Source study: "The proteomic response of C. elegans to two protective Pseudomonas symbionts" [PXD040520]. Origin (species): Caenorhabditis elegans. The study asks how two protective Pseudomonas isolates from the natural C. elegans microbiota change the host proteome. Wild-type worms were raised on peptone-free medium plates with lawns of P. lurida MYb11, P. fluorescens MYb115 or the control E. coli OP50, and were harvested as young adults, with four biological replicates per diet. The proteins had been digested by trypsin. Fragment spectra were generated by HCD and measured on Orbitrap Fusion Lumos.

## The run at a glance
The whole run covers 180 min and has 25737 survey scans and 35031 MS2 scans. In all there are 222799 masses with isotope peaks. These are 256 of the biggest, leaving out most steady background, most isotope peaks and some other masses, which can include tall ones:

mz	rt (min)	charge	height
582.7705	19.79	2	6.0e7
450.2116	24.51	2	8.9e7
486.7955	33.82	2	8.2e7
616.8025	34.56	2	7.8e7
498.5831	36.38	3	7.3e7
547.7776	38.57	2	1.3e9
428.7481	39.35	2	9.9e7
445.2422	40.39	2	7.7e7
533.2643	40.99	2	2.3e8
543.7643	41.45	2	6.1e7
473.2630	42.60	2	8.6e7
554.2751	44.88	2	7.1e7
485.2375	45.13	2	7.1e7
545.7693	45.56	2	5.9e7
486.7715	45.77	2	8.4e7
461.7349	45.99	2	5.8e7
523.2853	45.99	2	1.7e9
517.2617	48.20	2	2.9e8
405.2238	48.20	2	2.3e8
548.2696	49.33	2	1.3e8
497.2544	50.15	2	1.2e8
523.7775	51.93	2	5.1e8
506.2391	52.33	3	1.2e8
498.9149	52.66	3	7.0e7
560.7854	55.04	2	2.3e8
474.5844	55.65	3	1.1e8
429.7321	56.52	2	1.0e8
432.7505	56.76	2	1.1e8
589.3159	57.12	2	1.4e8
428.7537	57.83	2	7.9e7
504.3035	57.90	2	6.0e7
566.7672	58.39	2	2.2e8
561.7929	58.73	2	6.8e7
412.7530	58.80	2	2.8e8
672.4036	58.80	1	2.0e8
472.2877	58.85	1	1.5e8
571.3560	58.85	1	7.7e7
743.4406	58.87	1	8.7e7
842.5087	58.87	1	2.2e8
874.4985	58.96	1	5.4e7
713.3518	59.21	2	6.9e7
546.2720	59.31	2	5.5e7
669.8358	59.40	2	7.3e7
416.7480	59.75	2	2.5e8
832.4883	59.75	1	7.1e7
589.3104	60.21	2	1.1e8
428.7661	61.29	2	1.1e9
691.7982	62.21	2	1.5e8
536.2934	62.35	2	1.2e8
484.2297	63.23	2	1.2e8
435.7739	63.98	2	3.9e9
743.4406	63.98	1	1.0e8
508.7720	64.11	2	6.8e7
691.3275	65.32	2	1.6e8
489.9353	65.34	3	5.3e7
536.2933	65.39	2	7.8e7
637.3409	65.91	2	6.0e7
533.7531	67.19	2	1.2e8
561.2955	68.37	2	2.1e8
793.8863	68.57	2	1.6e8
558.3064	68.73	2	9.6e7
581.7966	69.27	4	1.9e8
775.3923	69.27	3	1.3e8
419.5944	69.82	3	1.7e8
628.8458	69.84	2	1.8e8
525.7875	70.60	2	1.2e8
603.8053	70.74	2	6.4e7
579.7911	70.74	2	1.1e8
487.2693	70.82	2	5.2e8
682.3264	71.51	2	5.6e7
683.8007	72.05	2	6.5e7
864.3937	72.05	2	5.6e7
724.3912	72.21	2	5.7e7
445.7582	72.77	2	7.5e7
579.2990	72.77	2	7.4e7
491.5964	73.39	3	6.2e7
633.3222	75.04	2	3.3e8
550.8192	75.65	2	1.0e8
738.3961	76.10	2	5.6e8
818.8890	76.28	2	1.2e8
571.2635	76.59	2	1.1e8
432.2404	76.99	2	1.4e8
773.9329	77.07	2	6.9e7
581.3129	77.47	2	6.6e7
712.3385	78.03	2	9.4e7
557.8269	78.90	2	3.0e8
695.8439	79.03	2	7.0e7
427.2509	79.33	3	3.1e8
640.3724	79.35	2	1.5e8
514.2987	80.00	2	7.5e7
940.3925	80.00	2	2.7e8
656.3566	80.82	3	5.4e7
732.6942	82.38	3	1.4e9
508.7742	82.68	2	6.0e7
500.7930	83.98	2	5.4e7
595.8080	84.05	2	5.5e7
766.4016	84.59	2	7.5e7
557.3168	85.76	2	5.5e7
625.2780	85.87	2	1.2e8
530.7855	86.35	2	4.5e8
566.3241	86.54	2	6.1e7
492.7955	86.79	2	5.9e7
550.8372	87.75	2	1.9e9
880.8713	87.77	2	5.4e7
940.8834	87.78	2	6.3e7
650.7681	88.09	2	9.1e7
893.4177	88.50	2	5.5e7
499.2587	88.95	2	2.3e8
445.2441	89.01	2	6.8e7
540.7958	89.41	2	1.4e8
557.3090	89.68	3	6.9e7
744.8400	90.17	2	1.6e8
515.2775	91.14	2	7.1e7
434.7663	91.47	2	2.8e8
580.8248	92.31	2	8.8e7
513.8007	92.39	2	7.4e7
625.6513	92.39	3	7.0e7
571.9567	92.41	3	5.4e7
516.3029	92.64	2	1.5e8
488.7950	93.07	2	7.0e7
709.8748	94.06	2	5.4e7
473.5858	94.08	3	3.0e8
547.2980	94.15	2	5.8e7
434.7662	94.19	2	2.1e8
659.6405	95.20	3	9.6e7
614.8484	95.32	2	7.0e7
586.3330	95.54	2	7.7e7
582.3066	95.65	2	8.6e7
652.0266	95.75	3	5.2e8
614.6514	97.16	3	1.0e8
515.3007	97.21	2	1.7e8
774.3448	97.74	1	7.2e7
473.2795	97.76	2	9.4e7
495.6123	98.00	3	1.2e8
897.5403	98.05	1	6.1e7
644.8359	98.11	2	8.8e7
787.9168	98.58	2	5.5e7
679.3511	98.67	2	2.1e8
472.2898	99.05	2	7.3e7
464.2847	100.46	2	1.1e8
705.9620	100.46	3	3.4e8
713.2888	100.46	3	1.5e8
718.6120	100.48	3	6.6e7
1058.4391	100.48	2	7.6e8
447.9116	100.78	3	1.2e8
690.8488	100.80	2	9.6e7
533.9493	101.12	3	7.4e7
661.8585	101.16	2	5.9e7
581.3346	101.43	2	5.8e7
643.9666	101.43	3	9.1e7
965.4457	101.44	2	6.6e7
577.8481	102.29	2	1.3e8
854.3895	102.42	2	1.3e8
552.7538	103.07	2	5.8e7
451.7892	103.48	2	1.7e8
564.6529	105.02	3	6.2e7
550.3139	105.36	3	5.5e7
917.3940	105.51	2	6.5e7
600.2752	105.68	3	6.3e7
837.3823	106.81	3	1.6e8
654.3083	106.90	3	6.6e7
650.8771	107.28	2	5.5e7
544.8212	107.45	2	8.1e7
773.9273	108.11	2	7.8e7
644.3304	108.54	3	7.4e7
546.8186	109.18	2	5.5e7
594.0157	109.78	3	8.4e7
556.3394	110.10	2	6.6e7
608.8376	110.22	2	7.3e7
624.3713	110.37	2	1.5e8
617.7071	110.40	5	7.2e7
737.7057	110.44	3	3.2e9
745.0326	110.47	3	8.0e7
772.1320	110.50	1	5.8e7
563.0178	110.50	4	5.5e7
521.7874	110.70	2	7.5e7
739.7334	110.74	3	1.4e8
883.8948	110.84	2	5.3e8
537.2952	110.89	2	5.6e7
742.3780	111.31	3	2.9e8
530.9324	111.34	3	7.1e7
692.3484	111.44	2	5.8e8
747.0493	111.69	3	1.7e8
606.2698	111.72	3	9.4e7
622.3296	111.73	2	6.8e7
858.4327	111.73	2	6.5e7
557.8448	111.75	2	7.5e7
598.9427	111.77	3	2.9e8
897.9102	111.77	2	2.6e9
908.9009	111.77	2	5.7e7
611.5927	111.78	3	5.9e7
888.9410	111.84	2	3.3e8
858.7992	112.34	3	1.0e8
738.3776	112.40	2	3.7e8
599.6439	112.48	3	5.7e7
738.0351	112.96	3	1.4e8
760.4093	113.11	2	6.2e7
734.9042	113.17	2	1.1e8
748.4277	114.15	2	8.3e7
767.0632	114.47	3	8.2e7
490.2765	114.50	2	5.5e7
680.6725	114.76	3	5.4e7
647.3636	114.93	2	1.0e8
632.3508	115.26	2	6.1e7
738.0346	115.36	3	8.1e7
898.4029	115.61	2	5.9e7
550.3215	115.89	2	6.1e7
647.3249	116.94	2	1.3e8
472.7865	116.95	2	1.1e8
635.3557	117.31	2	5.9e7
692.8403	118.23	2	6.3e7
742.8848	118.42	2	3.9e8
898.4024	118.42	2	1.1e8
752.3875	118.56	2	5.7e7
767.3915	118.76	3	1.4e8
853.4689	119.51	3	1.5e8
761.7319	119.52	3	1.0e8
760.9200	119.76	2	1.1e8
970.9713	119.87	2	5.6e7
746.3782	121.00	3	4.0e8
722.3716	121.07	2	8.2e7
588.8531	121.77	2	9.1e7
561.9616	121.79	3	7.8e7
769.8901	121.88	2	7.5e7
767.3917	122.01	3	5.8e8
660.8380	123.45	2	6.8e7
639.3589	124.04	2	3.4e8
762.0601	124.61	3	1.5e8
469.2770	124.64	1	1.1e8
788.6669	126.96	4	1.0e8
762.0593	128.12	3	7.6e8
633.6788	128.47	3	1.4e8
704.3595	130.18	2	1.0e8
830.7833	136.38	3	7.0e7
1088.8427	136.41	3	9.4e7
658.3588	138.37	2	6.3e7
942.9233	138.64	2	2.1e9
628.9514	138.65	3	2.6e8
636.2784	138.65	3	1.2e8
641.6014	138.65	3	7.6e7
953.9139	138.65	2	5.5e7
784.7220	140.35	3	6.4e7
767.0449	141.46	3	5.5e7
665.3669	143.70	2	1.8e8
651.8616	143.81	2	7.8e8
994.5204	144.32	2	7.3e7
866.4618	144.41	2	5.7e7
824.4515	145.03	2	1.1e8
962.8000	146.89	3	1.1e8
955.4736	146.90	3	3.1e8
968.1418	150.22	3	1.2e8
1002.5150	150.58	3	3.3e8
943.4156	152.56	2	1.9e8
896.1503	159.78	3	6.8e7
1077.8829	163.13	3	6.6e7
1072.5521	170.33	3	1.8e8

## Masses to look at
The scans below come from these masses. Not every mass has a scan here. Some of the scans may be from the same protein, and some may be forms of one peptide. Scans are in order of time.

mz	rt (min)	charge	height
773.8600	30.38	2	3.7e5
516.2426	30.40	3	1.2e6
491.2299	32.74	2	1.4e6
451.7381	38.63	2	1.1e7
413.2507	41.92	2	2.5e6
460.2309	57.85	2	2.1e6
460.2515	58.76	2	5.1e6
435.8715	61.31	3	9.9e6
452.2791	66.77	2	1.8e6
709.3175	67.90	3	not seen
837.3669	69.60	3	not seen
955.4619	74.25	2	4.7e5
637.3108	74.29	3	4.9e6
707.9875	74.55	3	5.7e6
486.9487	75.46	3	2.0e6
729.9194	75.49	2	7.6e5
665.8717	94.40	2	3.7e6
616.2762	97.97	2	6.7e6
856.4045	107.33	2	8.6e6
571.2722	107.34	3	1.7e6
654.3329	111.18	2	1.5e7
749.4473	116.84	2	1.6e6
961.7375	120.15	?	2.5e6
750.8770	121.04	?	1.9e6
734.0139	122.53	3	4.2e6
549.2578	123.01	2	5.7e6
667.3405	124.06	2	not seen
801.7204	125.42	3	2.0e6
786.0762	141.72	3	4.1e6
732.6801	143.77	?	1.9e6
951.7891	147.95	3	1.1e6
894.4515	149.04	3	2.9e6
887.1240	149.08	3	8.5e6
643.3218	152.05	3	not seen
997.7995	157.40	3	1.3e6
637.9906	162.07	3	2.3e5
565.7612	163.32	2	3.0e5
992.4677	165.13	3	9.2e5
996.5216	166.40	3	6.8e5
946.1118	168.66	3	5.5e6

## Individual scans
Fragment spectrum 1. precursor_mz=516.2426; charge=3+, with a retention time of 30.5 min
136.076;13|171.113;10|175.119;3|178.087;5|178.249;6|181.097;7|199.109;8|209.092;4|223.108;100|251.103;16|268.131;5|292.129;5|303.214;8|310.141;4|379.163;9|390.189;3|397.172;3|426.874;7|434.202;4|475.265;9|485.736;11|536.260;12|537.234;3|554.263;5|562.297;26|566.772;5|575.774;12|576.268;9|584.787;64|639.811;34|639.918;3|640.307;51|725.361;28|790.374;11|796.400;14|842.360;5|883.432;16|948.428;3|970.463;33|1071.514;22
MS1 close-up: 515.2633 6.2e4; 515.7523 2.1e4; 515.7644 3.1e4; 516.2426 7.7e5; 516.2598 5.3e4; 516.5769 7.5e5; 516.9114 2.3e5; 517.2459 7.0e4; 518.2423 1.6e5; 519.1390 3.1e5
Proposed peptide: SYQPTSSAYSGDRK [0.99]
Source protein: Staphylococcal nuclease domain-containing protein 1 (tsn-1, Q19328)
Ions assigned:
223.108  a2
584.787  y11 2+
640.307  y12-NH3 2+
639.811  y12-H2O 2+
970.463  y9
725.361  y6
562.297  y5
1071.514  y10
883.432  y8
251.103  b2
796.400  y7
136.076  imm Y
536.260  y10 2+
485.736  y9 2+
171.113  internal PT-CO
475.265  y4
379.163  b3
576.268  y11-NH3 2+
199.109  internal PT
303.214  y2
181.097  internal PT-H2O
292.129  internal YQ
390.189  y7-NH3 2+

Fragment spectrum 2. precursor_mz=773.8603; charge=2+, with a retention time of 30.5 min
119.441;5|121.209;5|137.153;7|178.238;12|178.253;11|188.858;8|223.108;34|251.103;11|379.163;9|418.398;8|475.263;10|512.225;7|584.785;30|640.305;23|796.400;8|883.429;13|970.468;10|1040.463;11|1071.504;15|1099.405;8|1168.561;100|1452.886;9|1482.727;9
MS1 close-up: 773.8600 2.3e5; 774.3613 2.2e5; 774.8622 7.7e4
The same neutral mass as scan 1, in a different charge state and at about the same time. Shared peaks include scan 1's b2, b3, y4, y7, y8, y9, y10 and y11 2+.
Proposed peptide: SYQPTSSAYSGDRK [0.99]
Source protein: Staphylococcal nuclease domain-containing protein 1 (tsn-1, Q19328)
Ions assigned:
1168.561  y11
223.108  a2
584.785  y11 2+
640.305  y12-NH3 2+
1071.504  y10
883.429  y8
251.103  b2
970.468  y9
475.263  y4
379.163  b3
796.400  y7

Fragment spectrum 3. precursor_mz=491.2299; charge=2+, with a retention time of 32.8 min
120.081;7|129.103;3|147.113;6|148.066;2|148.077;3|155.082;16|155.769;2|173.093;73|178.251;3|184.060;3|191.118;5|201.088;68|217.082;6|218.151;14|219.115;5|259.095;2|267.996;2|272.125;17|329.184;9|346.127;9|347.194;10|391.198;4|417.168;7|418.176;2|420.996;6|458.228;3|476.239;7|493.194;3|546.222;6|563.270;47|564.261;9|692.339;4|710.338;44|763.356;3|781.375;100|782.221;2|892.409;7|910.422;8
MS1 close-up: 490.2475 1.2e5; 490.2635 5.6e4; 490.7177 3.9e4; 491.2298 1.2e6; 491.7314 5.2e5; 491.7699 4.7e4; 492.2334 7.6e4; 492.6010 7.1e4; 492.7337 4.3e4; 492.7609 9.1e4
Proposed peptide: AEAFSEEAK [0.99]
Source protein: Staphylococcal nuclease domain-containing protein 1 (tsn-1, Q19328)
Ions assigned:
781.375  y7
173.093  a2
201.088  b2
563.270  y5
710.338  y6
272.125  b3
218.151  y2
347.194  y3
346.127  internal SEE
329.184  y3-H2O
910.422  y8
476.239  y4
120.081  imm F
892.409  y8-H2O
147.113  y1
217.082  internal SE
219.115  internal AF
191.118  internal AF-CO
129.103  y1-H2O
458.228  y4-H2O
493.194  internal FSEE
259.095  internal EE

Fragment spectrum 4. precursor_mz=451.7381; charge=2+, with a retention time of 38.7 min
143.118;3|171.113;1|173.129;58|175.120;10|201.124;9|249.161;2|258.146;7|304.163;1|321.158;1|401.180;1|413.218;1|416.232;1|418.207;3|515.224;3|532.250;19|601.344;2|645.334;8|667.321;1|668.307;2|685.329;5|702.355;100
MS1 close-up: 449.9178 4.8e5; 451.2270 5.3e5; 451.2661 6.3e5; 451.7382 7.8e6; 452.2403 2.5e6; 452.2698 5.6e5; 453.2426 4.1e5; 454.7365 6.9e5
Proposed peptide: SLGLNNER [0.99]
Source protein: ET module (gfi-1, Q94246)
Ions assigned:
702.355  y6
173.129  a2
532.250  y4
175.120  y1
201.124  b2
645.334  y5
258.146  b3
685.329  y6-NH3
418.207  y3
515.224  y4-NH3
143.118  internal LG-CO
171.113  internal LG
401.180  y3-NH3
304.163  y2

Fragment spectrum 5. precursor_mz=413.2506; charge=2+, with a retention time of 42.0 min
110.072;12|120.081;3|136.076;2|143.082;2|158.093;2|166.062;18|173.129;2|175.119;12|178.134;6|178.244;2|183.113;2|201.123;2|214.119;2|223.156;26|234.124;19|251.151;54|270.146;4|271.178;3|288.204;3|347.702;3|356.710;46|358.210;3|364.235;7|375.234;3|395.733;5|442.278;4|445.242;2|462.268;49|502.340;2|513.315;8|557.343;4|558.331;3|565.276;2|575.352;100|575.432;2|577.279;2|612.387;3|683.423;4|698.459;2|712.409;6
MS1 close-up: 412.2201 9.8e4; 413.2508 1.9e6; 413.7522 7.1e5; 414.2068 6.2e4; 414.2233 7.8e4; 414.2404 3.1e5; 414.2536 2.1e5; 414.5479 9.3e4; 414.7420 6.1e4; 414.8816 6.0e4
Proposed peptide: LHLSSIR [0.99]
Source protein: Staphylococcal nuclease domain-containing protein 1 (tsn-1, Q19328)
Ions assigned:
575.352  y5
251.151  b2
462.268  y4
356.710  y6 2+
223.156  a2
110.072  imm H
175.119  y1
364.235  b3
712.409  y6
557.343  y5-H2O
271.178  y2-NH3
358.210  y3-NH3
558.331  y5-NH3
288.204  y2
375.234  y3
347.702  y6-H2O 2+
173.129  internal LS-CO
201.123  internal LS
445.242  y4-NH3
158.093  y1-NH3
183.113  internal LS-H2O

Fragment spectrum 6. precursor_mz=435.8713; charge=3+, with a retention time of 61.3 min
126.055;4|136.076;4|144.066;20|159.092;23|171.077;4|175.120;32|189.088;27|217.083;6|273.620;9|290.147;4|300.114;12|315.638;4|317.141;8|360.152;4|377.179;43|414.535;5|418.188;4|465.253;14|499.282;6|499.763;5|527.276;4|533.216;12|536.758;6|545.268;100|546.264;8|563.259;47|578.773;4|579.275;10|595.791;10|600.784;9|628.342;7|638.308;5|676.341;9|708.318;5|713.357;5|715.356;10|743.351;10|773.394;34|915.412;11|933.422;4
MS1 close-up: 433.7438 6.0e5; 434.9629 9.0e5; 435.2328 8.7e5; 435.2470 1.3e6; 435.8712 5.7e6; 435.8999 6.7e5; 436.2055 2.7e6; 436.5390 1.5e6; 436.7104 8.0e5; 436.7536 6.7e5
Proposed peptide: DTC(+57.02)RPLWSDR [0.99]
Source protein: ET module (gfi-1, Q94246)
Ions assigned:
545.268  y8 2+
563.259  y4
377.179  y3
773.394  y6
175.120  y1
189.088  a2
159.092  imm W
465.253  y7 2+
533.216  b4
715.356  a6
595.791  y9 2+
743.351  b6
273.620  y4-NH3 2+
676.341  y5
317.141  internal C(+57.02)R
217.083  b2
536.758  y8-NH3 2+
527.276  internal C(+57.02)RPL
290.147  y2
418.188  internal TC(+57.02)R
315.638  b5 2+
360.152  y3-NH3

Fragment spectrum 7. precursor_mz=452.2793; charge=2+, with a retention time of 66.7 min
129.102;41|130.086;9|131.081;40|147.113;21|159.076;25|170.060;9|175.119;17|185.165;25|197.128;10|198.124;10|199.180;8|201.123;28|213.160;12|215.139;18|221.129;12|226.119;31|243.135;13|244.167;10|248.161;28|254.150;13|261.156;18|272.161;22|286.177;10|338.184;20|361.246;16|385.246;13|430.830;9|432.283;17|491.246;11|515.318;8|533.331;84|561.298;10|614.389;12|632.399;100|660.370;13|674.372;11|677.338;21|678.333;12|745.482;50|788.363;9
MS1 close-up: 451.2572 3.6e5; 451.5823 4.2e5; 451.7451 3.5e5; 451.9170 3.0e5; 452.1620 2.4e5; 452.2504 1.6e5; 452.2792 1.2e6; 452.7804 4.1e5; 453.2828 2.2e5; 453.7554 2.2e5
Proposed peptide: SAIVTALTK [0.99]
Source protein: Cytidine deaminase (cdd-1, Q22922)
Ions assigned:
632.399  y6
533.331  y5
745.482  y7
129.102  y1-H2O
131.081  a2
248.161  y2
201.123  internal VT
185.165  internal IV-CO
159.076  b2
272.161  b3
147.113  y1
215.139  internal LT
432.283  y4
361.246  y3
385.246  internal AIVT
254.150  b3-H2O
213.160  internal IV
614.389  y6-H2O
244.167  a3
286.177  internal TAL
197.128  internal LT-H2O
130.086  y1-NH3
515.318  y5-H2O

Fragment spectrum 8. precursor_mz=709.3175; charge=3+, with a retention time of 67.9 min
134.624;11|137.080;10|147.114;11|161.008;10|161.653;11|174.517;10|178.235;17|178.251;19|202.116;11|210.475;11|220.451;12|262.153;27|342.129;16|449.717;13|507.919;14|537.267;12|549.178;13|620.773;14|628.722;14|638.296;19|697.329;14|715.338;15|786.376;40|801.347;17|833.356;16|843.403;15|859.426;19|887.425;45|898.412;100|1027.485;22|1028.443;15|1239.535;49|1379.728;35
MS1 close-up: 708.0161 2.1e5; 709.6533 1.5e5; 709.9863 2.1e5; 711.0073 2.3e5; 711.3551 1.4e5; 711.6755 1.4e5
Proposed peptide: RPTDSASATPDEPYAW(+3.99)DSR [0.40]
Source protein: Staphylococcal nuclease domain-containing protein 1 (tsn-1, Q19328), if the peptide is right
Ions assigned:
898.412  y7
1239.535  y10
887.425  b9
786.376  b8
262.153  y2
638.296  y5
859.426  a9
801.347  y6
342.129  internal PDE
715.338  b7
697.329  b7-H2O
449.717  y7 2+

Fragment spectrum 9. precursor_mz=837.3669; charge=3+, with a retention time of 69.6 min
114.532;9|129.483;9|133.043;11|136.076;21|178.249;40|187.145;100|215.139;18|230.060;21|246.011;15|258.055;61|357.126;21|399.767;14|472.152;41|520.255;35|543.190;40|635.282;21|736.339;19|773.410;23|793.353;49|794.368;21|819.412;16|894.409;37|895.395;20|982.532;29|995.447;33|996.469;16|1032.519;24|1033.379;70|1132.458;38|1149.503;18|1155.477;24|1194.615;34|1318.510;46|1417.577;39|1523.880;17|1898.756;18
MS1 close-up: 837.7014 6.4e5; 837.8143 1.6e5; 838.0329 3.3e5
Proposed peptide: TISTDKDITGYC(+57.02)C(+57.02)TTGTN(+0.98)C(+57.02)NVK [0.90]
Source protein: ET module (gfi-1, Q94246)
Ions assigned:
187.145  a2
793.353  y7
520.255  y4
995.447  y9
1155.477  y10
1032.519  b10
136.076  imm Y
635.282  y5
215.139  b2
133.043  imm C(cam)

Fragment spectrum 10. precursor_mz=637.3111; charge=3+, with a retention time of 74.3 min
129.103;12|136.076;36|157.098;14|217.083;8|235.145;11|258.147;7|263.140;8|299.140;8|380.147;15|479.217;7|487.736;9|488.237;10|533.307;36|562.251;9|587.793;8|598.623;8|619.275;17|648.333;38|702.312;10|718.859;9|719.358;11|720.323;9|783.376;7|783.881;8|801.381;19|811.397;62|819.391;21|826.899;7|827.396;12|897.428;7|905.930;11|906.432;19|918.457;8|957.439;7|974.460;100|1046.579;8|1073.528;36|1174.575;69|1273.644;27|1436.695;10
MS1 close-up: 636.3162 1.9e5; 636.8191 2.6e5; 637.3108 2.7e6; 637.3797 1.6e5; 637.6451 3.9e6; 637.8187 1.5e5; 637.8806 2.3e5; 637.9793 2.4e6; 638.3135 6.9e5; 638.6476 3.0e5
Proposed peptide: VGTSEYVTVYYDSGNKK [0.99]
Source protein: Staphylococcal nuclease domain-containing protein 1 (tsn-1, Q19328)
Ions assigned:
974.460  y8
1174.575  y10
811.397  y7
648.333  y6
1073.528  y9
533.307  y5
136.076  imm Y
1273.644  y11
819.391  b8-H2O
906.432  y16 2+ M+1
619.275  b6-H2O
380.147  internal SEY
157.098  b2
827.396  y14 2+ M+1
129.103  a2
905.930  y16 2+
235.145  internal YV-CO
719.358  y12 2+ M+1
488.237  y8 2+ M+1
487.736  y8 2+
718.859  y12 2+
587.793  y10 2+
918.457  b9-H2O
217.083  internal SE
783.881  y13 2+ M+1
263.140  internal YV
957.439  y8-NH3
783.376  y13 2+
826.899  y14 2+
479.217  y8-NH3 2+
258.147  b3

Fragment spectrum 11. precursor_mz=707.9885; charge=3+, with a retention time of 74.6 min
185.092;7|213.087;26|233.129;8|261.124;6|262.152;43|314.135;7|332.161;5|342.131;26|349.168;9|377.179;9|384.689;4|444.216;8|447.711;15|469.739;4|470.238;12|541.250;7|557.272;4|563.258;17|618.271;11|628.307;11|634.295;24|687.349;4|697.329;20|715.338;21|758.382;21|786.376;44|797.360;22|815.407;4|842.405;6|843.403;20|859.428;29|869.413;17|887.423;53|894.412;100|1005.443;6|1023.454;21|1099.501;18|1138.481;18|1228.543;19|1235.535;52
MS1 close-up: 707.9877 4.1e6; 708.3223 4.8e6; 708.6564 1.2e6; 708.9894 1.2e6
Proposed peptide: RPTDSASATPDEPYAWDSR [0.99]
Source protein: Staphylococcal nuclease domain-containing protein 1 (tsn-1, Q19328)
Ions assigned:
894.412  y7
887.423  b9
1235.535  y10
786.376  b8
262.152  y2
859.428  a9
213.087  internal PD
342.131  internal PDE
634.295  y5
797.360  y6
715.338  b7
1023.454  y8
758.382  a8
697.329  b7-H2O
1228.543  b12
1138.481  y9
1099.501  b11
563.258  y4
869.413  b9-H2O
447.711  y7 2+
470.238  b4
618.271  y10 2+
628.307  b6
349.168  b7-H2O 2+
377.179  y3
233.129  internal PY-CO
444.216  b9 2+
185.092  internal PD-CO
314.135  internal PTD
541.250  b11-H2O 2+
1005.443  y8-H2O
261.124  internal PY
332.161  internal PYA
384.689  b8-H2O 2+
557.272  b5

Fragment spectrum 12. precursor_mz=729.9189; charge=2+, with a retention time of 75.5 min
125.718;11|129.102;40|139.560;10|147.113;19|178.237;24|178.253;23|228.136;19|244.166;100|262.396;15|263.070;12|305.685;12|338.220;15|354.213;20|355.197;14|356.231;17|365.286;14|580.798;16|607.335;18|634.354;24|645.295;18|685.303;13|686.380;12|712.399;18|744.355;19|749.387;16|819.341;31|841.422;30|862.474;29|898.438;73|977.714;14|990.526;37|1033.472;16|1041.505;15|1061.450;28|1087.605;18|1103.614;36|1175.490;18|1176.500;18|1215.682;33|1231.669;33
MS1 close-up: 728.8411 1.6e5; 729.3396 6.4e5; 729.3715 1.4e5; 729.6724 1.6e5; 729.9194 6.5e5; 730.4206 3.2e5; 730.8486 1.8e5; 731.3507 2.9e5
Proposed peptide: KVQIQIDYVQPK [0.99]
Source protein: Staphylococcal nuclease domain-containing protein 1 (tsn-1, Q19328)
Ions assigned:
244.166  y2
129.102  y1-H2O
990.526  y8
1103.614  y9
1215.682  b10
1231.669  y10
862.474  y7
634.354  y5
354.213  y3-H2O
228.136  internal VQ
147.113  y1
607.335  y10-H2O 2+
1087.605  b9
356.231  b3
749.387  y6
338.220  b3-H2O
355.197  y3-NH3

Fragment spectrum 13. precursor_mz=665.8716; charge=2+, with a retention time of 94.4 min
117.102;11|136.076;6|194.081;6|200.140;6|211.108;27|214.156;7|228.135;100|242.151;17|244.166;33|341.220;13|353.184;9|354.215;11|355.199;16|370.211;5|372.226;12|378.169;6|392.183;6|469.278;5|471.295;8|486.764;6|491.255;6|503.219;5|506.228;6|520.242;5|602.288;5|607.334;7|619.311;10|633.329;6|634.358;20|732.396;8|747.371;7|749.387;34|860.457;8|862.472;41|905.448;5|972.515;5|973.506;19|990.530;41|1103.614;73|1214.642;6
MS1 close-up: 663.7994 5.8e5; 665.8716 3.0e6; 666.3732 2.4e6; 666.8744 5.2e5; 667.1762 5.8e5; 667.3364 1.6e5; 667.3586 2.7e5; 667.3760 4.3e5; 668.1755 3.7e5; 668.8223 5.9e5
Relative to scan 12, the neutral mass is about 128.09 Da lighter. The peaks in common include that scan's y2, y5, y6, y7, y8 and y9. Shifted by that mass: scan 12's b3 to 228.135 (b2 here).
Proposed peptide: VQIQIDYVQPK [0.99]
Source protein: Staphylococcal nuclease domain-containing protein 1 (tsn-1, Q19328)
Ions assigned:
228.135  b2
1103.614  y9
990.530  y8
862.472  y7
749.387  y6
244.166  y2
211.108  b2-NH3
634.358  y5
973.506  y8-NH3
242.151  internal QI
355.199  y3-NH3
341.220  b3
372.226  y3
354.215  y3-H2O
471.295  y4
860.457  b7
607.334  y10-H2O 2+
214.156  internal QI-CO
486.764  y8-H2O 2+
491.255  internal IDYV
392.183  internal IDY
200.140  a2
378.169  internal DYV
136.076  imm Y
1214.642  y10-NH3
506.228  internal DYVQ
370.211  internal QIQ
520.242  internal QIDY
972.515  y8-H2O
469.278  b4

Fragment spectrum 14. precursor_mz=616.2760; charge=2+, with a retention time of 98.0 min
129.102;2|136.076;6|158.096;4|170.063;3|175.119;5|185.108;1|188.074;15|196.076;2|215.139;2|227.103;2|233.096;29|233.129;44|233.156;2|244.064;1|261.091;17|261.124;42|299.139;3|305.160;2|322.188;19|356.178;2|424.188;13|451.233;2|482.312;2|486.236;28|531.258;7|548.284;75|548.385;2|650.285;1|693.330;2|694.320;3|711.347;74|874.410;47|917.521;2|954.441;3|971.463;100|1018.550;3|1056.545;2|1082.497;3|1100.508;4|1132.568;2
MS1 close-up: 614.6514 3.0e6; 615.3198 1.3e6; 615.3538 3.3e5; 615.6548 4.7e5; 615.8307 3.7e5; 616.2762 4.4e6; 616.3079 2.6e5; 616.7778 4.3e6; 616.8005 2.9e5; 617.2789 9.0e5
Proposed peptide: MEPYYPEFR [0.99]
Source protein: ET module (gfi-1, Q94246)
Ions assigned:
971.463  y7
548.284  y4
711.347  y5
874.410  y6
233.129  internal PY-CO
261.124  internal PY
233.096  a2
486.236  y7 2+
322.188  y2
261.091  b2
424.188  internal PYY
531.258  y4-NH3
136.076  imm Y
175.119  y1
1100.508  y8
954.441  y7-NH3
1082.497  y8-H2O
694.320  y5-NH3
356.178  y5 2+
451.233  y3
227.103  internal EP
693.330  y5-H2O
305.160  y2-NH3
650.285  internal PYYPE

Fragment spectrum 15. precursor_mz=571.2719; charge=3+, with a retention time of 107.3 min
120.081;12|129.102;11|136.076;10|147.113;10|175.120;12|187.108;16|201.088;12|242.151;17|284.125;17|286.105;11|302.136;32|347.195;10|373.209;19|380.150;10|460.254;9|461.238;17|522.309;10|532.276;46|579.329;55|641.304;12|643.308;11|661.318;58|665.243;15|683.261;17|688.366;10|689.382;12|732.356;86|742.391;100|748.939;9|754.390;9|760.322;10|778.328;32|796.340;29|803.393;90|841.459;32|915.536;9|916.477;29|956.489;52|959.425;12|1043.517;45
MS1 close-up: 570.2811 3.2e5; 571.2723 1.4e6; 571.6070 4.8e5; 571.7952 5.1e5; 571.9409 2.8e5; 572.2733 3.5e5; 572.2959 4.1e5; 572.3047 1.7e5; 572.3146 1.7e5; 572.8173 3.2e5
Proposed peptide: SSEYDTLLAAEANAEK [0.99]
Source protein: Staphylococcal nuclease domain-containing protein 1 (tsn-1, Q19328)
Ions assigned:
803.393  y8
732.356  y7
661.318  y6
532.276  y5
778.328  b7-H2O
916.477  y9
796.340  b7
461.238  y4
683.261  b6
665.243  b6-H2O
201.088  internal AE
129.102  y1-H2O
643.308  y6-H2O
286.105  b3-H2O
347.195  y3
147.113  y1
380.150  internal SEY
136.076  imm Y

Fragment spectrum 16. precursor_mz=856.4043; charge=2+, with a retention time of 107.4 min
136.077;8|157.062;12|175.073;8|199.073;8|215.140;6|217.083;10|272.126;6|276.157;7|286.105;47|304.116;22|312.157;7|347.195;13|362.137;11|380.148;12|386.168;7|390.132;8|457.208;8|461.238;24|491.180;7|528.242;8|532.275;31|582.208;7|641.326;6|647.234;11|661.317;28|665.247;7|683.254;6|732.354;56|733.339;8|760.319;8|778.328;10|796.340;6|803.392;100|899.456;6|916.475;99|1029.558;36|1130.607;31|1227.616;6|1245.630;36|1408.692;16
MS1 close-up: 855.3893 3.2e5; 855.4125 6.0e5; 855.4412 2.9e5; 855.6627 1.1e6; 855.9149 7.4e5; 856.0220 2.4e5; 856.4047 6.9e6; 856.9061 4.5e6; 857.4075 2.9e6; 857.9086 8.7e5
The same neutral mass as scan 15, at another charge and at about the same time. The peaks in common include that scan's b7, y3, y4, y5, y6, y7, y8 and y9.
Proposed peptide: SSEYDTLLAAEANAEK [0.99]
Source protein: Staphylococcal nuclease domain-containing protein 1 (tsn-1, Q19328)
Ions assigned:
803.392  y8
916.475  y9
732.354  y7
286.105  b3-H2O
1029.558  y10
1245.630  y12
1130.607  y11
532.275  y5
661.317  y6
461.238  y4
304.116  b3
1408.692  y13
347.195  y3
380.148  internal SEY
157.062  b2-H2O
362.137  internal SEY-H2O
778.328  b7-H2O
217.083  internal SE
136.077  imm Y
199.073  internal SE-H2O
175.073  b2
582.208  b5
276.157  y2
665.247  b6-H2O
386.168  internal AEAN
683.254  b6
215.140  internal TL
796.340  b7
1227.616  y12-H2O
899.456  y9-NH3
272.126  internal AAE

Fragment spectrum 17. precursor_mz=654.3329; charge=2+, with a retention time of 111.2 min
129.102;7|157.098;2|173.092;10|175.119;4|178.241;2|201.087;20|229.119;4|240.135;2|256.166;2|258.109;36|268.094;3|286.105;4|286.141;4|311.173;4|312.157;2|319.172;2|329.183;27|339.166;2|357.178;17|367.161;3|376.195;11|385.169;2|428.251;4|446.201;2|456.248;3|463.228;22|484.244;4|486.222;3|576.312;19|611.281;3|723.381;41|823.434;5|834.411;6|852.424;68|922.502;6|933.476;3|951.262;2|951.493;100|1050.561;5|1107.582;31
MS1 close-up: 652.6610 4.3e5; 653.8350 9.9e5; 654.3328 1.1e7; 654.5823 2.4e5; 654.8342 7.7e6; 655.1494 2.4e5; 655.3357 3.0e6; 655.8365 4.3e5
Proposed peptide: AEGVVEFLSGGSR [0.99]
Source protein: Staphylococcal nuclease domain-containing protein 1 (tsn-1, Q19328)
Ions assigned:
951.493  y9
852.424  y8
723.381  y7
258.109  b3
1107.582  y11
329.183  a4
463.228  y5
201.087  b2
576.312  y6
357.178  b4
376.195  y4
173.092  a2
129.102  internal GV-CO
834.411  y8-H2O
1050.561  y10
286.141  internal EGV
175.119  y1
428.251  a5
229.119  internal VE
456.248  b5
933.476  y9-H2O
256.166  internal GVV
446.201  y5-NH3
339.166  b4-H2O
319.172  y3
157.098  internal GV

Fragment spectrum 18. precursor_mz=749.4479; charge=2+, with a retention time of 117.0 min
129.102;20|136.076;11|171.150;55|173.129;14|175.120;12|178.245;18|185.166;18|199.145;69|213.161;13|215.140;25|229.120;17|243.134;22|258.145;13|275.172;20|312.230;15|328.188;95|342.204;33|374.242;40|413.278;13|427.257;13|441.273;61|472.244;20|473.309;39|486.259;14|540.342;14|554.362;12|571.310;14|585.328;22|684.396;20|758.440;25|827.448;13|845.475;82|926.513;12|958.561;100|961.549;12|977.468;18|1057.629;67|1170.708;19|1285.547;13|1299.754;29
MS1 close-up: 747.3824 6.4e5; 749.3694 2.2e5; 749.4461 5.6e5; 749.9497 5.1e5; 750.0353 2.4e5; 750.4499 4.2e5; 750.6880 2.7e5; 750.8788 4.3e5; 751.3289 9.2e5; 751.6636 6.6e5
Proposed peptide: VVEIVLSDAVVVQK [0.99]
Source protein: Staphylococcal nuclease domain-containing protein 1 (tsn-1, Q19328)
Ions assigned:
958.561  y9
328.188  b3
845.475  y8
199.145  b2
1057.629  y10
441.273  b4
171.150  a2
374.242  y3
473.309  y4
342.204  internal VEI
1299.754  y12
215.140  internal EI-CO
758.440  y7
243.134  internal EI
129.102  y1-H2O
275.172  y2
1170.708  y11
185.166  internal IV-CO
229.120  internal VE
540.342  b5
213.161  internal IV
413.278  a4
258.145  y2-NH3
926.513  b9

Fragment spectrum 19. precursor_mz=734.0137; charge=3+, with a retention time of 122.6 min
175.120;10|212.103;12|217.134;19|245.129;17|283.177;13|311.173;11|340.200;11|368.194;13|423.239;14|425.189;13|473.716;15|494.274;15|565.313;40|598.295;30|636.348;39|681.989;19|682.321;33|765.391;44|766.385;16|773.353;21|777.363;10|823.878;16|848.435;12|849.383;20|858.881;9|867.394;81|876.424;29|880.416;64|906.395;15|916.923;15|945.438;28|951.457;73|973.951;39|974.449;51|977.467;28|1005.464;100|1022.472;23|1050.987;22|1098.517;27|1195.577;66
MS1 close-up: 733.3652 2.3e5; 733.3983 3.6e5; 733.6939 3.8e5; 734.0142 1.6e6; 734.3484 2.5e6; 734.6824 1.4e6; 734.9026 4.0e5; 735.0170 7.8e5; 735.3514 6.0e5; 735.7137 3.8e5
Proposed peptide: VGPGGVSTGAAEPFADEAAAFTR with a sodium ion in place of a proton (+21.982 Da) (unlocalised) [0.90]
Source protein: Staphylococcal nuclease domain-containing protein 1 (tsn-1, Q19328)
Ions assigned:
1005.464  b12
867.394  y17 2+
951.457  y9
1195.577  y11
880.416  y8
974.449  y20 2+ M+1
765.391  y7
565.313  y5
973.951  y20 2+
636.348  y6
682.321  y21 3+ M+1
598.295  y11 2+
977.467  a12
945.438  y19 2+
1098.517  y10
1022.472  y21 2+
1050.987  y22 2+
773.353  y15 2+
681.989  y21 3+
217.134  internal PF-CO
245.129  internal PF
823.878  y16 2+
916.923  y18 2+
494.274  y4
423.239  y3
283.177  a4
368.194  b5
212.103  internal GPG
311.173  b4
340.200  a5
175.120  y1
858.881  y17-NH3 2+

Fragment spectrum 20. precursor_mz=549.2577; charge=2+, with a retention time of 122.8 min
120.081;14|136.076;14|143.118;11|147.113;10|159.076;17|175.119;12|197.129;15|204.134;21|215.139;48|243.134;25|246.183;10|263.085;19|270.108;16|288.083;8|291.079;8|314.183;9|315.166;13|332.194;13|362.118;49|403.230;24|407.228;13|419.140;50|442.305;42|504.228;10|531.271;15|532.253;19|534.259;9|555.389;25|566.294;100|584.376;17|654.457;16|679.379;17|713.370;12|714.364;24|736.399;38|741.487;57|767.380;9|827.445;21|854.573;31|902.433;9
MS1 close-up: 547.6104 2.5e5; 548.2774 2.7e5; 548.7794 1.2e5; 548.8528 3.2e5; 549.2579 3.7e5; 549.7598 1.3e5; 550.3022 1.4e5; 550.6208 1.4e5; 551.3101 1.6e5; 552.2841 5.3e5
Proposed peptide: C(+39.99)FAGIYAQGK [0.75]
Source protein: ET module (gfi-1, Q94246), if the peptide is right
Ions assigned:
566.294  y5
419.140  b4
362.118  b3
736.399  y7
403.230  y4
204.134  y2
263.085  a2
679.379  y6
136.076  imm Y
120.081  imm F
315.166  y3-NH3
332.194  y3
147.113  y1
314.183  y3-H2O
291.079  b2

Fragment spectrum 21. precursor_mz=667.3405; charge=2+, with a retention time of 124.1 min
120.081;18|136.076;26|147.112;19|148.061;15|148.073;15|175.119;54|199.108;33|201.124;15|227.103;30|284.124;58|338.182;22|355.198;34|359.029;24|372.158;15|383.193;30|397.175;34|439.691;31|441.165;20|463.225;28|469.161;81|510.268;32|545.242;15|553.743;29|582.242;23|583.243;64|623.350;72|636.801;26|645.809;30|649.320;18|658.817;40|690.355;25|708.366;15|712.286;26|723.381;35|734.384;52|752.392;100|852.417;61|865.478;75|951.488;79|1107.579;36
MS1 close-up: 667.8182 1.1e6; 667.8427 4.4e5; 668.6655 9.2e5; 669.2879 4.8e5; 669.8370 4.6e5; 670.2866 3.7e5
Against scan 17, this peptide measures about 26.02 Da heavier. The peaks in common include scan 17's y1, y5, y7, y8, y9 and y11. Shifted by that mass: scan 17's b2 to 227.103, b3 to 284.124, b4 to 383.193.
Proposed peptide: (+26.02)-AEGVVEFLSGGSR [0.80]
Source protein: Staphylococcal nuclease domain-containing protein 1 (tsn-1, Q19328), if the peptide is right
Ions assigned:
951.488  y9
852.417  y8
284.124  b3
175.119  y1
1107.579  y11
723.381  y7
355.198  a4
199.108  a2
383.193  b4
227.103  b2
463.225  y5
120.081  imm F

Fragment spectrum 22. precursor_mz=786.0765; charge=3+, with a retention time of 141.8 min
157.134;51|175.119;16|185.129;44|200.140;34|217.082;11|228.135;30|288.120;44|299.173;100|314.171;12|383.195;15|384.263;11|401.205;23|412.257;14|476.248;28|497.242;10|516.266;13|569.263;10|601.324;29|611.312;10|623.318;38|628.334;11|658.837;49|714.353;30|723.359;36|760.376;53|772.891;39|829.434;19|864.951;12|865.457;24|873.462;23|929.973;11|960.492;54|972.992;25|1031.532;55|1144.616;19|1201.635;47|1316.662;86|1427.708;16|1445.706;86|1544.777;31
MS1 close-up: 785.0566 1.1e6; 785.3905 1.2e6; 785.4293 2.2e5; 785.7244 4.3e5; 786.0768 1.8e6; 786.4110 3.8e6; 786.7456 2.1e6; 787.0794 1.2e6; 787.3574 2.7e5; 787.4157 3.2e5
Proposed peptide: AINLSEALVEN(+0.98)GLASLHFTAER [0.99]
Source protein: Staphylococcal nuclease domain-containing protein 1 (tsn-1, Q19328)
Ions assigned:
299.173  b3
1445.706  y13
1316.662  y12
1031.532  y9
960.492  y8
760.376  y6
157.134  a2
658.837  y12 2+
1201.635  y11
185.129  b2
288.120  internal SEA
772.891  y14 2+
623.318  y5
723.359  y13 2+
200.140  internal IN-CO
1544.777  y14
714.353  y13-H2O 2+
228.135  internal IN
601.324  y11 2+
476.248  y4
972.992  y18 2+
865.457  y16 2+ M+1
401.205  internal LSEA
873.462  y7
829.434  y15 2+
1144.616  y10
1427.708  y13-H2O
175.119  y1
412.257  b4
516.266  y9 2+
864.951  y16 2+
314.171  internal EAL
384.263  a4
217.082  internal SE
628.334  b6
611.312  b6-NH3

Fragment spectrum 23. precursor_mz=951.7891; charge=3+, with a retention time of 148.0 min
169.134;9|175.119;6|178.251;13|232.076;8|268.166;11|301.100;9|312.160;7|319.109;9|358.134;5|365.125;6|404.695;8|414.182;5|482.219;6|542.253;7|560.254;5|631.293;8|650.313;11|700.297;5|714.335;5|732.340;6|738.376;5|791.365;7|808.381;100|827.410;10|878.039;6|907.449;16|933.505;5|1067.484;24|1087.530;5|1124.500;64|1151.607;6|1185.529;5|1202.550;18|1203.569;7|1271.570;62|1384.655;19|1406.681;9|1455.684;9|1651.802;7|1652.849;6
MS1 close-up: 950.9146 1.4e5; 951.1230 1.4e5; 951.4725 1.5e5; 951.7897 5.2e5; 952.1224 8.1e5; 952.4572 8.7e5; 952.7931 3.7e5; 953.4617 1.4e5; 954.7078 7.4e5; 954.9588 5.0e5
Proposed peptide: C(+57.02)ASIQATLNQDPVAIFGC(+57.02)VPTQFC(+57.02)R [0.99]
Source protein: ET module (gfi-1, Q94246)
Ions assigned:
808.381  y6
1124.500  y9
1271.570  y10
1067.484  y8
1384.655  y11
1202.550  b11
907.449  y7
268.166  internal PVA
827.410  b8-H2O
1455.684  y12
319.109  b3
301.100  b3-H2O
404.695  y6 2+
232.076  b2
631.293  b6
791.365  y6-NH3
1651.802  y14
175.119  y1
732.340  b7
482.219  y3
1185.529  b11-NH3
414.182  b4-H2O
560.254  b5
714.335  b7-H2O
1087.530  b10

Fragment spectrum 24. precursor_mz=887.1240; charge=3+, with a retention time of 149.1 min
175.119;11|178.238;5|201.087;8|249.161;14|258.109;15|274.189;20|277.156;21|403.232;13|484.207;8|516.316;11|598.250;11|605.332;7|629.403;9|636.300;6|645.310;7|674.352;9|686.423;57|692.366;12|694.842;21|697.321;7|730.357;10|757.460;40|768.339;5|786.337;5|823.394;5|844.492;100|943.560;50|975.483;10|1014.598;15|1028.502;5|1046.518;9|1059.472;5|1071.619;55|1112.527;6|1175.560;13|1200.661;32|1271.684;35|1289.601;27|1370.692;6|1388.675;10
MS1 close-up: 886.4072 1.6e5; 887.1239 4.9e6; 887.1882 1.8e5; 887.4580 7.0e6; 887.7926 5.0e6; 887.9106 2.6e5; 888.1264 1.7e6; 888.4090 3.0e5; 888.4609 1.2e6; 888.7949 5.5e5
Proposed peptide: IYLGGTSPADAENVAEGAVSAGLLEVR [0.99]
Source protein: Staphylococcal nuclease domain-containing protein 1 (tsn-1, Q19328)
Ions assigned:
844.492  y8
686.423  y6
1071.619  y11
943.560  y9
757.460  y7
1200.661  y12
1289.601  b13
277.156  b2
274.189  y2
1014.598  y10
258.109  internal ADA
249.161  a2
403.232  y3
1175.560  b12
692.366  b7
516.316  y4
598.250  internal PADAEN
175.119  y1
1388.675  b14
975.483  b10
674.352  b7-H2O
1046.518  b11
629.403  y5
201.087  internal AE
484.207  internal PADAE
605.332  b6
1028.502  b11-H2O

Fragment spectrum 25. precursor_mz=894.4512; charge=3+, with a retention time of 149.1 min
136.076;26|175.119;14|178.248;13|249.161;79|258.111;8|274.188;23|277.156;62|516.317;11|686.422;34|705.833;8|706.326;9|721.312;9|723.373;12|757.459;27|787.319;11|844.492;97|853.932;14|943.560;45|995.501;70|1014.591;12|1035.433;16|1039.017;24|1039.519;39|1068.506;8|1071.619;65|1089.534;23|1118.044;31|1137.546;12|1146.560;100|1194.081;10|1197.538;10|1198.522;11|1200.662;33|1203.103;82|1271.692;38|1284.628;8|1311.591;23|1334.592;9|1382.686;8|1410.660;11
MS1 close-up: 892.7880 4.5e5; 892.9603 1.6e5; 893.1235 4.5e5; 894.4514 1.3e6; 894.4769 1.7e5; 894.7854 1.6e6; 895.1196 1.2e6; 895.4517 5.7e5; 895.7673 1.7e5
Against scan 24, the neutral mass is about 21.98 Da heavier. Recurring here: that scan's y4, y6, y7, y8, y9, y10, y11 and y12. Moved by the same mass: that scan's b11 to 1068.506, b12 to 1197.538, b13 to 1311.591, b14 to 1410.660.
Proposed peptide: IYLGGTSPADAENVAEGAVSAGLLEVR and a sodium ion in place of a proton (+21.982 Da), position not fixed by the fragments [0.90]
Source protein: Staphylococcal nuclease domain-containing protein 1 (tsn-1, Q19328)
Ions assigned:
1146.560  y24 2+
844.492  y8
1203.103  y25 2+
249.161  a2
995.501  y20 2+
1071.619  y11
277.156  b2
943.560  y9
1039.519  y21 2+ M+1
1271.692  y13
686.422  y6
1200.662  y12
1118.044  y23 2+
757.459  y7
136.076  imm Y
1039.017  y21 2+
274.188  y2
1311.591  b13
1089.534  y22 2+
175.119  y1
1137.546  y24-H2O 2+
1014.591  y10
516.317  y4
1410.660  b14
1197.538  b12
1284.628  y26 2+
1068.506  b11
258.111  internal AEG

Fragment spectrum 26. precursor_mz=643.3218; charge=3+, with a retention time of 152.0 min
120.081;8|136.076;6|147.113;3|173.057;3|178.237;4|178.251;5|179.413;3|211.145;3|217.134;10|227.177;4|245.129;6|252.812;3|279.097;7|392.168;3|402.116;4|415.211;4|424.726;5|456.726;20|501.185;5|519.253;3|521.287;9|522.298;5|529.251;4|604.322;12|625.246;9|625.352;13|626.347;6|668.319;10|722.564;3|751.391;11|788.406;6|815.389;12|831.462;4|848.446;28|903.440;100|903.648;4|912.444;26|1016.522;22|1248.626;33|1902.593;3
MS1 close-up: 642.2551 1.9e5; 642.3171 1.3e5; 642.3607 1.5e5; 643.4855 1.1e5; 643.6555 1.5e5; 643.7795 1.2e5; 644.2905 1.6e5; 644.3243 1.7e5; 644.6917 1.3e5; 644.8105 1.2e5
Proposed peptide: (-17.03)-QFRPLYDIPFM(+15.99)FQAR [0.99]
Source protein: Staphylococcal nuclease domain-containing protein 1 (tsn-1, Q19328)
Ions assigned:
903.440  b7
848.446  y7-CH4SO
912.444  y7
1016.522  b8
456.726  y7 2+
625.352  b5
604.322  y5-CH4SO
815.389  y6
751.391  y6-CH4SO
668.319  y5
217.134  internal PF-CO
521.287  y4
120.081  imm F
279.097  internal YD
136.076  imm Y
788.406  b6
245.129  internal PF
424.726  y7-CH4SO 2+
415.211  b3
392.168  internal PFM(+15.99)
211.145  internal PL

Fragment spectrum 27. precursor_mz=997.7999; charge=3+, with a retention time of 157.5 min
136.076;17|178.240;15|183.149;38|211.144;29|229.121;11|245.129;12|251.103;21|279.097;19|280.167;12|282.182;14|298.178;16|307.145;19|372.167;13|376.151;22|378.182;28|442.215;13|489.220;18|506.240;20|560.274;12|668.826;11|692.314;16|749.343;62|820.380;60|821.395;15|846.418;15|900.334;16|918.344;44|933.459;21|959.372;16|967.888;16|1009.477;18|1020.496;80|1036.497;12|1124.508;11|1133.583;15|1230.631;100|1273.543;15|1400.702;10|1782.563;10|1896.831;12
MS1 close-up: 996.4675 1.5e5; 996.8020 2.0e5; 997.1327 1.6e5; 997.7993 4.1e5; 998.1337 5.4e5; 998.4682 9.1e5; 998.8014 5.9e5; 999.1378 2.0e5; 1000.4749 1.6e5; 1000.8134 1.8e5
Proposed peptide: DYPIAC(+57.02)FSGLYVNNM(+15.99)PISIAGWQAC(+57.02)K [0.99]
Source protein: ET module (gfi-1, Q94246)
Ions assigned:
1230.631  y11
1020.496  y9
749.343  y6
820.380  y7
183.149  internal PI-CO
211.144  internal PI
378.182  y3
376.151  b3
933.459  y8
251.103  a2
506.240  y4
279.097  b2
307.145  y2
489.220  y4-NH3
136.076  imm Y
692.314  y5
298.178  internal PIS
1133.583  y10
282.182  internal PIA
372.167  internal GWQ
442.215  internal PIAC(+57.02)
280.167  internal PIS-H2O
560.274  b5
1124.508  b10

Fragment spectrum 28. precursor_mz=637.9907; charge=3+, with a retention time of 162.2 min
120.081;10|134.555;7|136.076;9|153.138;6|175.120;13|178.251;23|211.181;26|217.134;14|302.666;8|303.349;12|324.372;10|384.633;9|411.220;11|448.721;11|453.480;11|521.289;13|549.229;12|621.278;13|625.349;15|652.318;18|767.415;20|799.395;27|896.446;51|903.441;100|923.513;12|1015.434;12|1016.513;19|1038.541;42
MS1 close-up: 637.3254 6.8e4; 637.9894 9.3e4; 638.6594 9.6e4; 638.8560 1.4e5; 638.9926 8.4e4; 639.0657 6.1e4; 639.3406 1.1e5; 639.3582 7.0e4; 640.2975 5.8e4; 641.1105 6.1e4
Compared with scan 26, the neutral mass is about 15.99 Da lighter. Shared peaks include that scan's b5, b7, b8 and y4. Shifted by that mass, divided by the ion's charge: that scan's y5 to 652.318, y6 to 799.395, y7 to 896.446, y7 2+ to 448.721.
Proposed peptide: (-17.03)-QFRPLYDIPFMFQAR [0.99]
Source protein: Staphylococcal nuclease domain-containing protein 1 (tsn-1, Q19328)
Ions assigned:
903.441  b7
896.446  y7
799.395  y6
1016.513  b8
652.318  y5
625.349  b5
175.120  y1
521.289  y4
448.721  y7 2+
120.081  imm F
136.076  imm Y

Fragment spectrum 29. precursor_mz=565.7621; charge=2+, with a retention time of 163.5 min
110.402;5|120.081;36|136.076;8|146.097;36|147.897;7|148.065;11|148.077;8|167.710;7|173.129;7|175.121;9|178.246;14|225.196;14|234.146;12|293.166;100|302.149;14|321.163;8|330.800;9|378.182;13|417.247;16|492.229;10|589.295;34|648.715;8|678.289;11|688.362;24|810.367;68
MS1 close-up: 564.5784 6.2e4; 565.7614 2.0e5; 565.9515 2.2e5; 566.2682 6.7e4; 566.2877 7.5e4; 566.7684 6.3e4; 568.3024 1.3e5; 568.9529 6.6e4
Proposed peptide: no peptide assigned

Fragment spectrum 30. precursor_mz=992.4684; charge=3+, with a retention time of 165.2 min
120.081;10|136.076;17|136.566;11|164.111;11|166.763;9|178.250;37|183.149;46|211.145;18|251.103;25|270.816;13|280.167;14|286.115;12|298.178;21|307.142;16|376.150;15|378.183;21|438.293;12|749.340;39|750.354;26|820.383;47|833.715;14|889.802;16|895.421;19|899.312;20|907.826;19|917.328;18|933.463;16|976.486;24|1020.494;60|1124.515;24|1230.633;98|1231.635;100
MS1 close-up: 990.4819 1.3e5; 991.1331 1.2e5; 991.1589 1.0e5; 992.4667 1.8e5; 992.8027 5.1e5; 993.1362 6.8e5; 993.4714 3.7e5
Relative to scan 27, this peptide measures about 15.99 Da lighter. Shared peaks include that scan's b10, y2, y3, y6, y7, y8, y9 and y11.
Proposed peptide: DYPIAC(+57.02)FSGLYVNNMPISIAGWQAC(+57.02)K [0.90]
Source protein: ET module (gfi-1, Q94246)
Ions assigned:
1231.635  y11 M+1
1230.633  y11
1020.494  y9
820.383  y7
183.149  internal PI-CO
749.340  y6
251.103  a2
1124.515  b10
298.178  internal PIS
378.183  y3
211.145  internal PI
136.076  imm Y
307.142  y2
933.463  y8
376.150  b3
280.167  internal PIS-H2O
120.081  imm F

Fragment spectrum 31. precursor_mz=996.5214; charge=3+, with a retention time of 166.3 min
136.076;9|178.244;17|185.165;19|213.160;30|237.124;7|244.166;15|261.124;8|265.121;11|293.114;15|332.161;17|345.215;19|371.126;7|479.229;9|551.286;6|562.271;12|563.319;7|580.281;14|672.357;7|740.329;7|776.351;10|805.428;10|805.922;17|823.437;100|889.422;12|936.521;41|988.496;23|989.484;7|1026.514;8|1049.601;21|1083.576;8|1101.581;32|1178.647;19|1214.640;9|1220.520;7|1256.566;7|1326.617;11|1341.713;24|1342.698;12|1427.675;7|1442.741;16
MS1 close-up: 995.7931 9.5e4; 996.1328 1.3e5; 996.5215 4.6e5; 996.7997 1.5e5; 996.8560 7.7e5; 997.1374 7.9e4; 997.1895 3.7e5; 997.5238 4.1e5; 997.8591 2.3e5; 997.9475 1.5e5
Proposed peptide: VILGSSTSDQIIETTTYELLPYAFTPK [0.99]
Source protein: Cytidine deaminase (cdd-1, Q22922)
Ions assigned:
823.437  y7
936.521  y8
1101.581  b11
213.160  b2
1341.713  y11
988.496  b10
1049.601  y9
185.165  a2
1178.647  y10
345.215  y3
332.161  internal PYA
293.114  internal YE
244.166  y2
580.281  internal PYAFT
265.121  internal TY
805.428  y7-H2O
479.229  internal PYAF
136.076  imm Y
1083.576  b11-H2O
261.124  internal PY
563.319  y5
237.124  internal TY-CO

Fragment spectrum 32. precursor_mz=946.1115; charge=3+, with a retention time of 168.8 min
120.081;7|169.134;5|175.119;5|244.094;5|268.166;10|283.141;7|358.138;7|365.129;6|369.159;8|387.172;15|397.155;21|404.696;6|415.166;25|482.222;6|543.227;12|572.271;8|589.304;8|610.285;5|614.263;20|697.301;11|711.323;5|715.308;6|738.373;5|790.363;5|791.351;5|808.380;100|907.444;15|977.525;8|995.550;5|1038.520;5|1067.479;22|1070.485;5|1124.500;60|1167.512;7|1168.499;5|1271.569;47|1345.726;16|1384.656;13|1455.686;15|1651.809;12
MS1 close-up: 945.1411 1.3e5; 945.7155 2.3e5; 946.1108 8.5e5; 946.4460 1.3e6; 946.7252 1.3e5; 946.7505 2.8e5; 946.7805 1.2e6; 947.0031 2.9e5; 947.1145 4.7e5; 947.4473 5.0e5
Compared with scan 23, this peptide measures about 17.03 Da lighter. Shared peaks include that scan's y6 2+, y7, y8, y9, y10, y11, y12 and y14. Moved by the same mass: scan 23's b5 to 543.227, b6 to 614.263, b7 to 715.308, b10 to 1070.485.
Proposed peptide: C(+39.99)ASIQATLNQDPVAIFGC(+57.02)VPTQFC(+57.02)R [0.70]
Source protein: ET module (gfi-1, Q94246), if the peptide is right
Ions assigned:
808.380  y6
1124.500  y9
1271.569  y10
415.166  b4
1067.479  y8
397.155  b4-H2O
614.263  b6
907.444  y7
1455.686  y12
387.172  a4
1384.656  y11
543.227  b5
1651.809  y14
697.301  b7-H2O
268.166  internal PVA
358.138  internal NQD
120.081  imm F
1167.512  b11-H2O
482.222  y3
404.696  y6 2+
365.129  internal FGC(+57.02)
715.308  b7
791.351  y6-NH3
244.094  internal QD
790.363  y6-H2O
610.285  y4
1070.485  b10
1168.499  b11-NH3
175.119  y1
711.323  y5

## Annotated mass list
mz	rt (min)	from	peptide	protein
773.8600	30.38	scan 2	SYQPTSSAYSGDRK	tsn-1
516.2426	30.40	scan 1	SYQPTSSAYSGDRK	tsn-1
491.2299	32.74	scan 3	AEAFSEEAK	tsn-1
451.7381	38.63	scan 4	SLGLNNER	gfi-1
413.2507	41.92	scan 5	LHLSSIR	tsn-1
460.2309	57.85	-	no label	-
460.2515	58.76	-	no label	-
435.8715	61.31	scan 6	DTC(+57.02)RPLWSDR	gfi-1
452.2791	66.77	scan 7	SAIVTALTK	cdd-1
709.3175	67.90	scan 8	RPTDSASATPDEPYAW(+3.99)DSR (only a guess)	tsn-1, if the peptide is right
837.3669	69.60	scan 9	TISTDKDITGYC(+57.02)C(+57.02)TTGTN(+0.98)C(+57.02)NVK	gfi-1
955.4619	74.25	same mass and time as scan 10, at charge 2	VGTSEYVTVYYDSGNKK	tsn-1
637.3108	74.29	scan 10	VGTSEYVTVYYDSGNKK	tsn-1
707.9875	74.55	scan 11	RPTDSASATPDEPYAWDSR	tsn-1
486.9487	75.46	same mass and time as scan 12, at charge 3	KVQIQIDYVQPK	tsn-1
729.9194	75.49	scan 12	KVQIQIDYVQPK	tsn-1
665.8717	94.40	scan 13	VQIQIDYVQPK	tsn-1
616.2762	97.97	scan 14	MEPYYPEFR	gfi-1
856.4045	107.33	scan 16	SSEYDTLLAAEANAEK	tsn-1
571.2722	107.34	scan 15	SSEYDTLLAAEANAEK	tsn-1
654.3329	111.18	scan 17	AEGVVEFLSGGSR	tsn-1
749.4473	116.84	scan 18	VVEIVLSDAVVVQK	tsn-1
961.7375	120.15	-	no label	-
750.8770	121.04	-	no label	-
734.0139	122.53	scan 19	VGPGGVSTGAAEPFADEAAAFTR and a sodium ion in place of a proton (+21.982 Da), position not fixed by the fragments	tsn-1
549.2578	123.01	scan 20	C(+39.99)FAGIYAQGK (uncertain)	gfi-1, if the peptide is right
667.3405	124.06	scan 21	(+26.02)-AEGVVEFLSGGSR (uncertain)	tsn-1, if the peptide is right
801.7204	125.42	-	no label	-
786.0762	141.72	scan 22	AINLSEALVEN(+0.98)GLASLHFTAER	tsn-1
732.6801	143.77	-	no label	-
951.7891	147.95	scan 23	C(+57.02)ASIQATLNQDPVAIFGC(+57.02)VPTQFC(+57.02)R	gfi-1
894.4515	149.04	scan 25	IYLGGTSPADAENVAEGAVSAGLLEVR with a sodium ion in place of a proton (+21.982 Da) (unlocalised)	tsn-1
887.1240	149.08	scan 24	IYLGGTSPADAENVAEGAVSAGLLEVR	tsn-1
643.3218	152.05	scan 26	(-17.03)-QFRPLYDIPFM(+15.99)FQAR	tsn-1
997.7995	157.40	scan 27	DYPIAC(+57.02)FSGLYVNNM(+15.99)PISIAGWQAC(+57.02)K	gfi-1
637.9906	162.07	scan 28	(-17.03)-QFRPLYDIPFMFQAR	tsn-1
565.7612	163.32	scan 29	no label	-
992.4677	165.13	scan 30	DYPIAC(+57.02)FSGLYVNNMPISIAGWQAC(+57.02)K	gfi-1
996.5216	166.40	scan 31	VILGSSTSDQIIETTTYELLPYAFTPK	cdd-1
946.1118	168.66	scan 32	C(+39.99)ASIQATLNQDPVAIFGC(+57.02)VPTQFC(+57.02)R (uncertain)	gfi-1, if the peptide is right

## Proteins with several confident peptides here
- Scans 1, 2, 3, 5, 10, 11, 12, 13, 15, 16, 17, 18, 19, 22, 24, 25, 26 and 28: 14 peptides of Staphylococcal nuclease domain-containing protein 1 (tsn-1, Q19328). These scans cover residues 66-84, 113-139, 241-249, 328-341, 347-360, 368-374, 391-405, 416-427, 469-484, 526-538, 565-587, 623-644 and 843-859 of its 914 residues. Scans 8 and 21 may belong here too.
- Scans 4, 6, 9, 14, 23, 27 and 30: 6 peptides of ET module (gfi-1, Q94246). These scans cover residues 1162-1170, 1514-1538, 1588-1613, 1738-1747, 1920-1927 and 1929-1950 of its 2153 residues. Scans 20 and 32 may belong here too.
- Scans 7 and 31: 2 peptides of Cytidine deaminase (cdd-1, Q22922). These scans cover residues 66-74 and 110-136 of its 158 residues.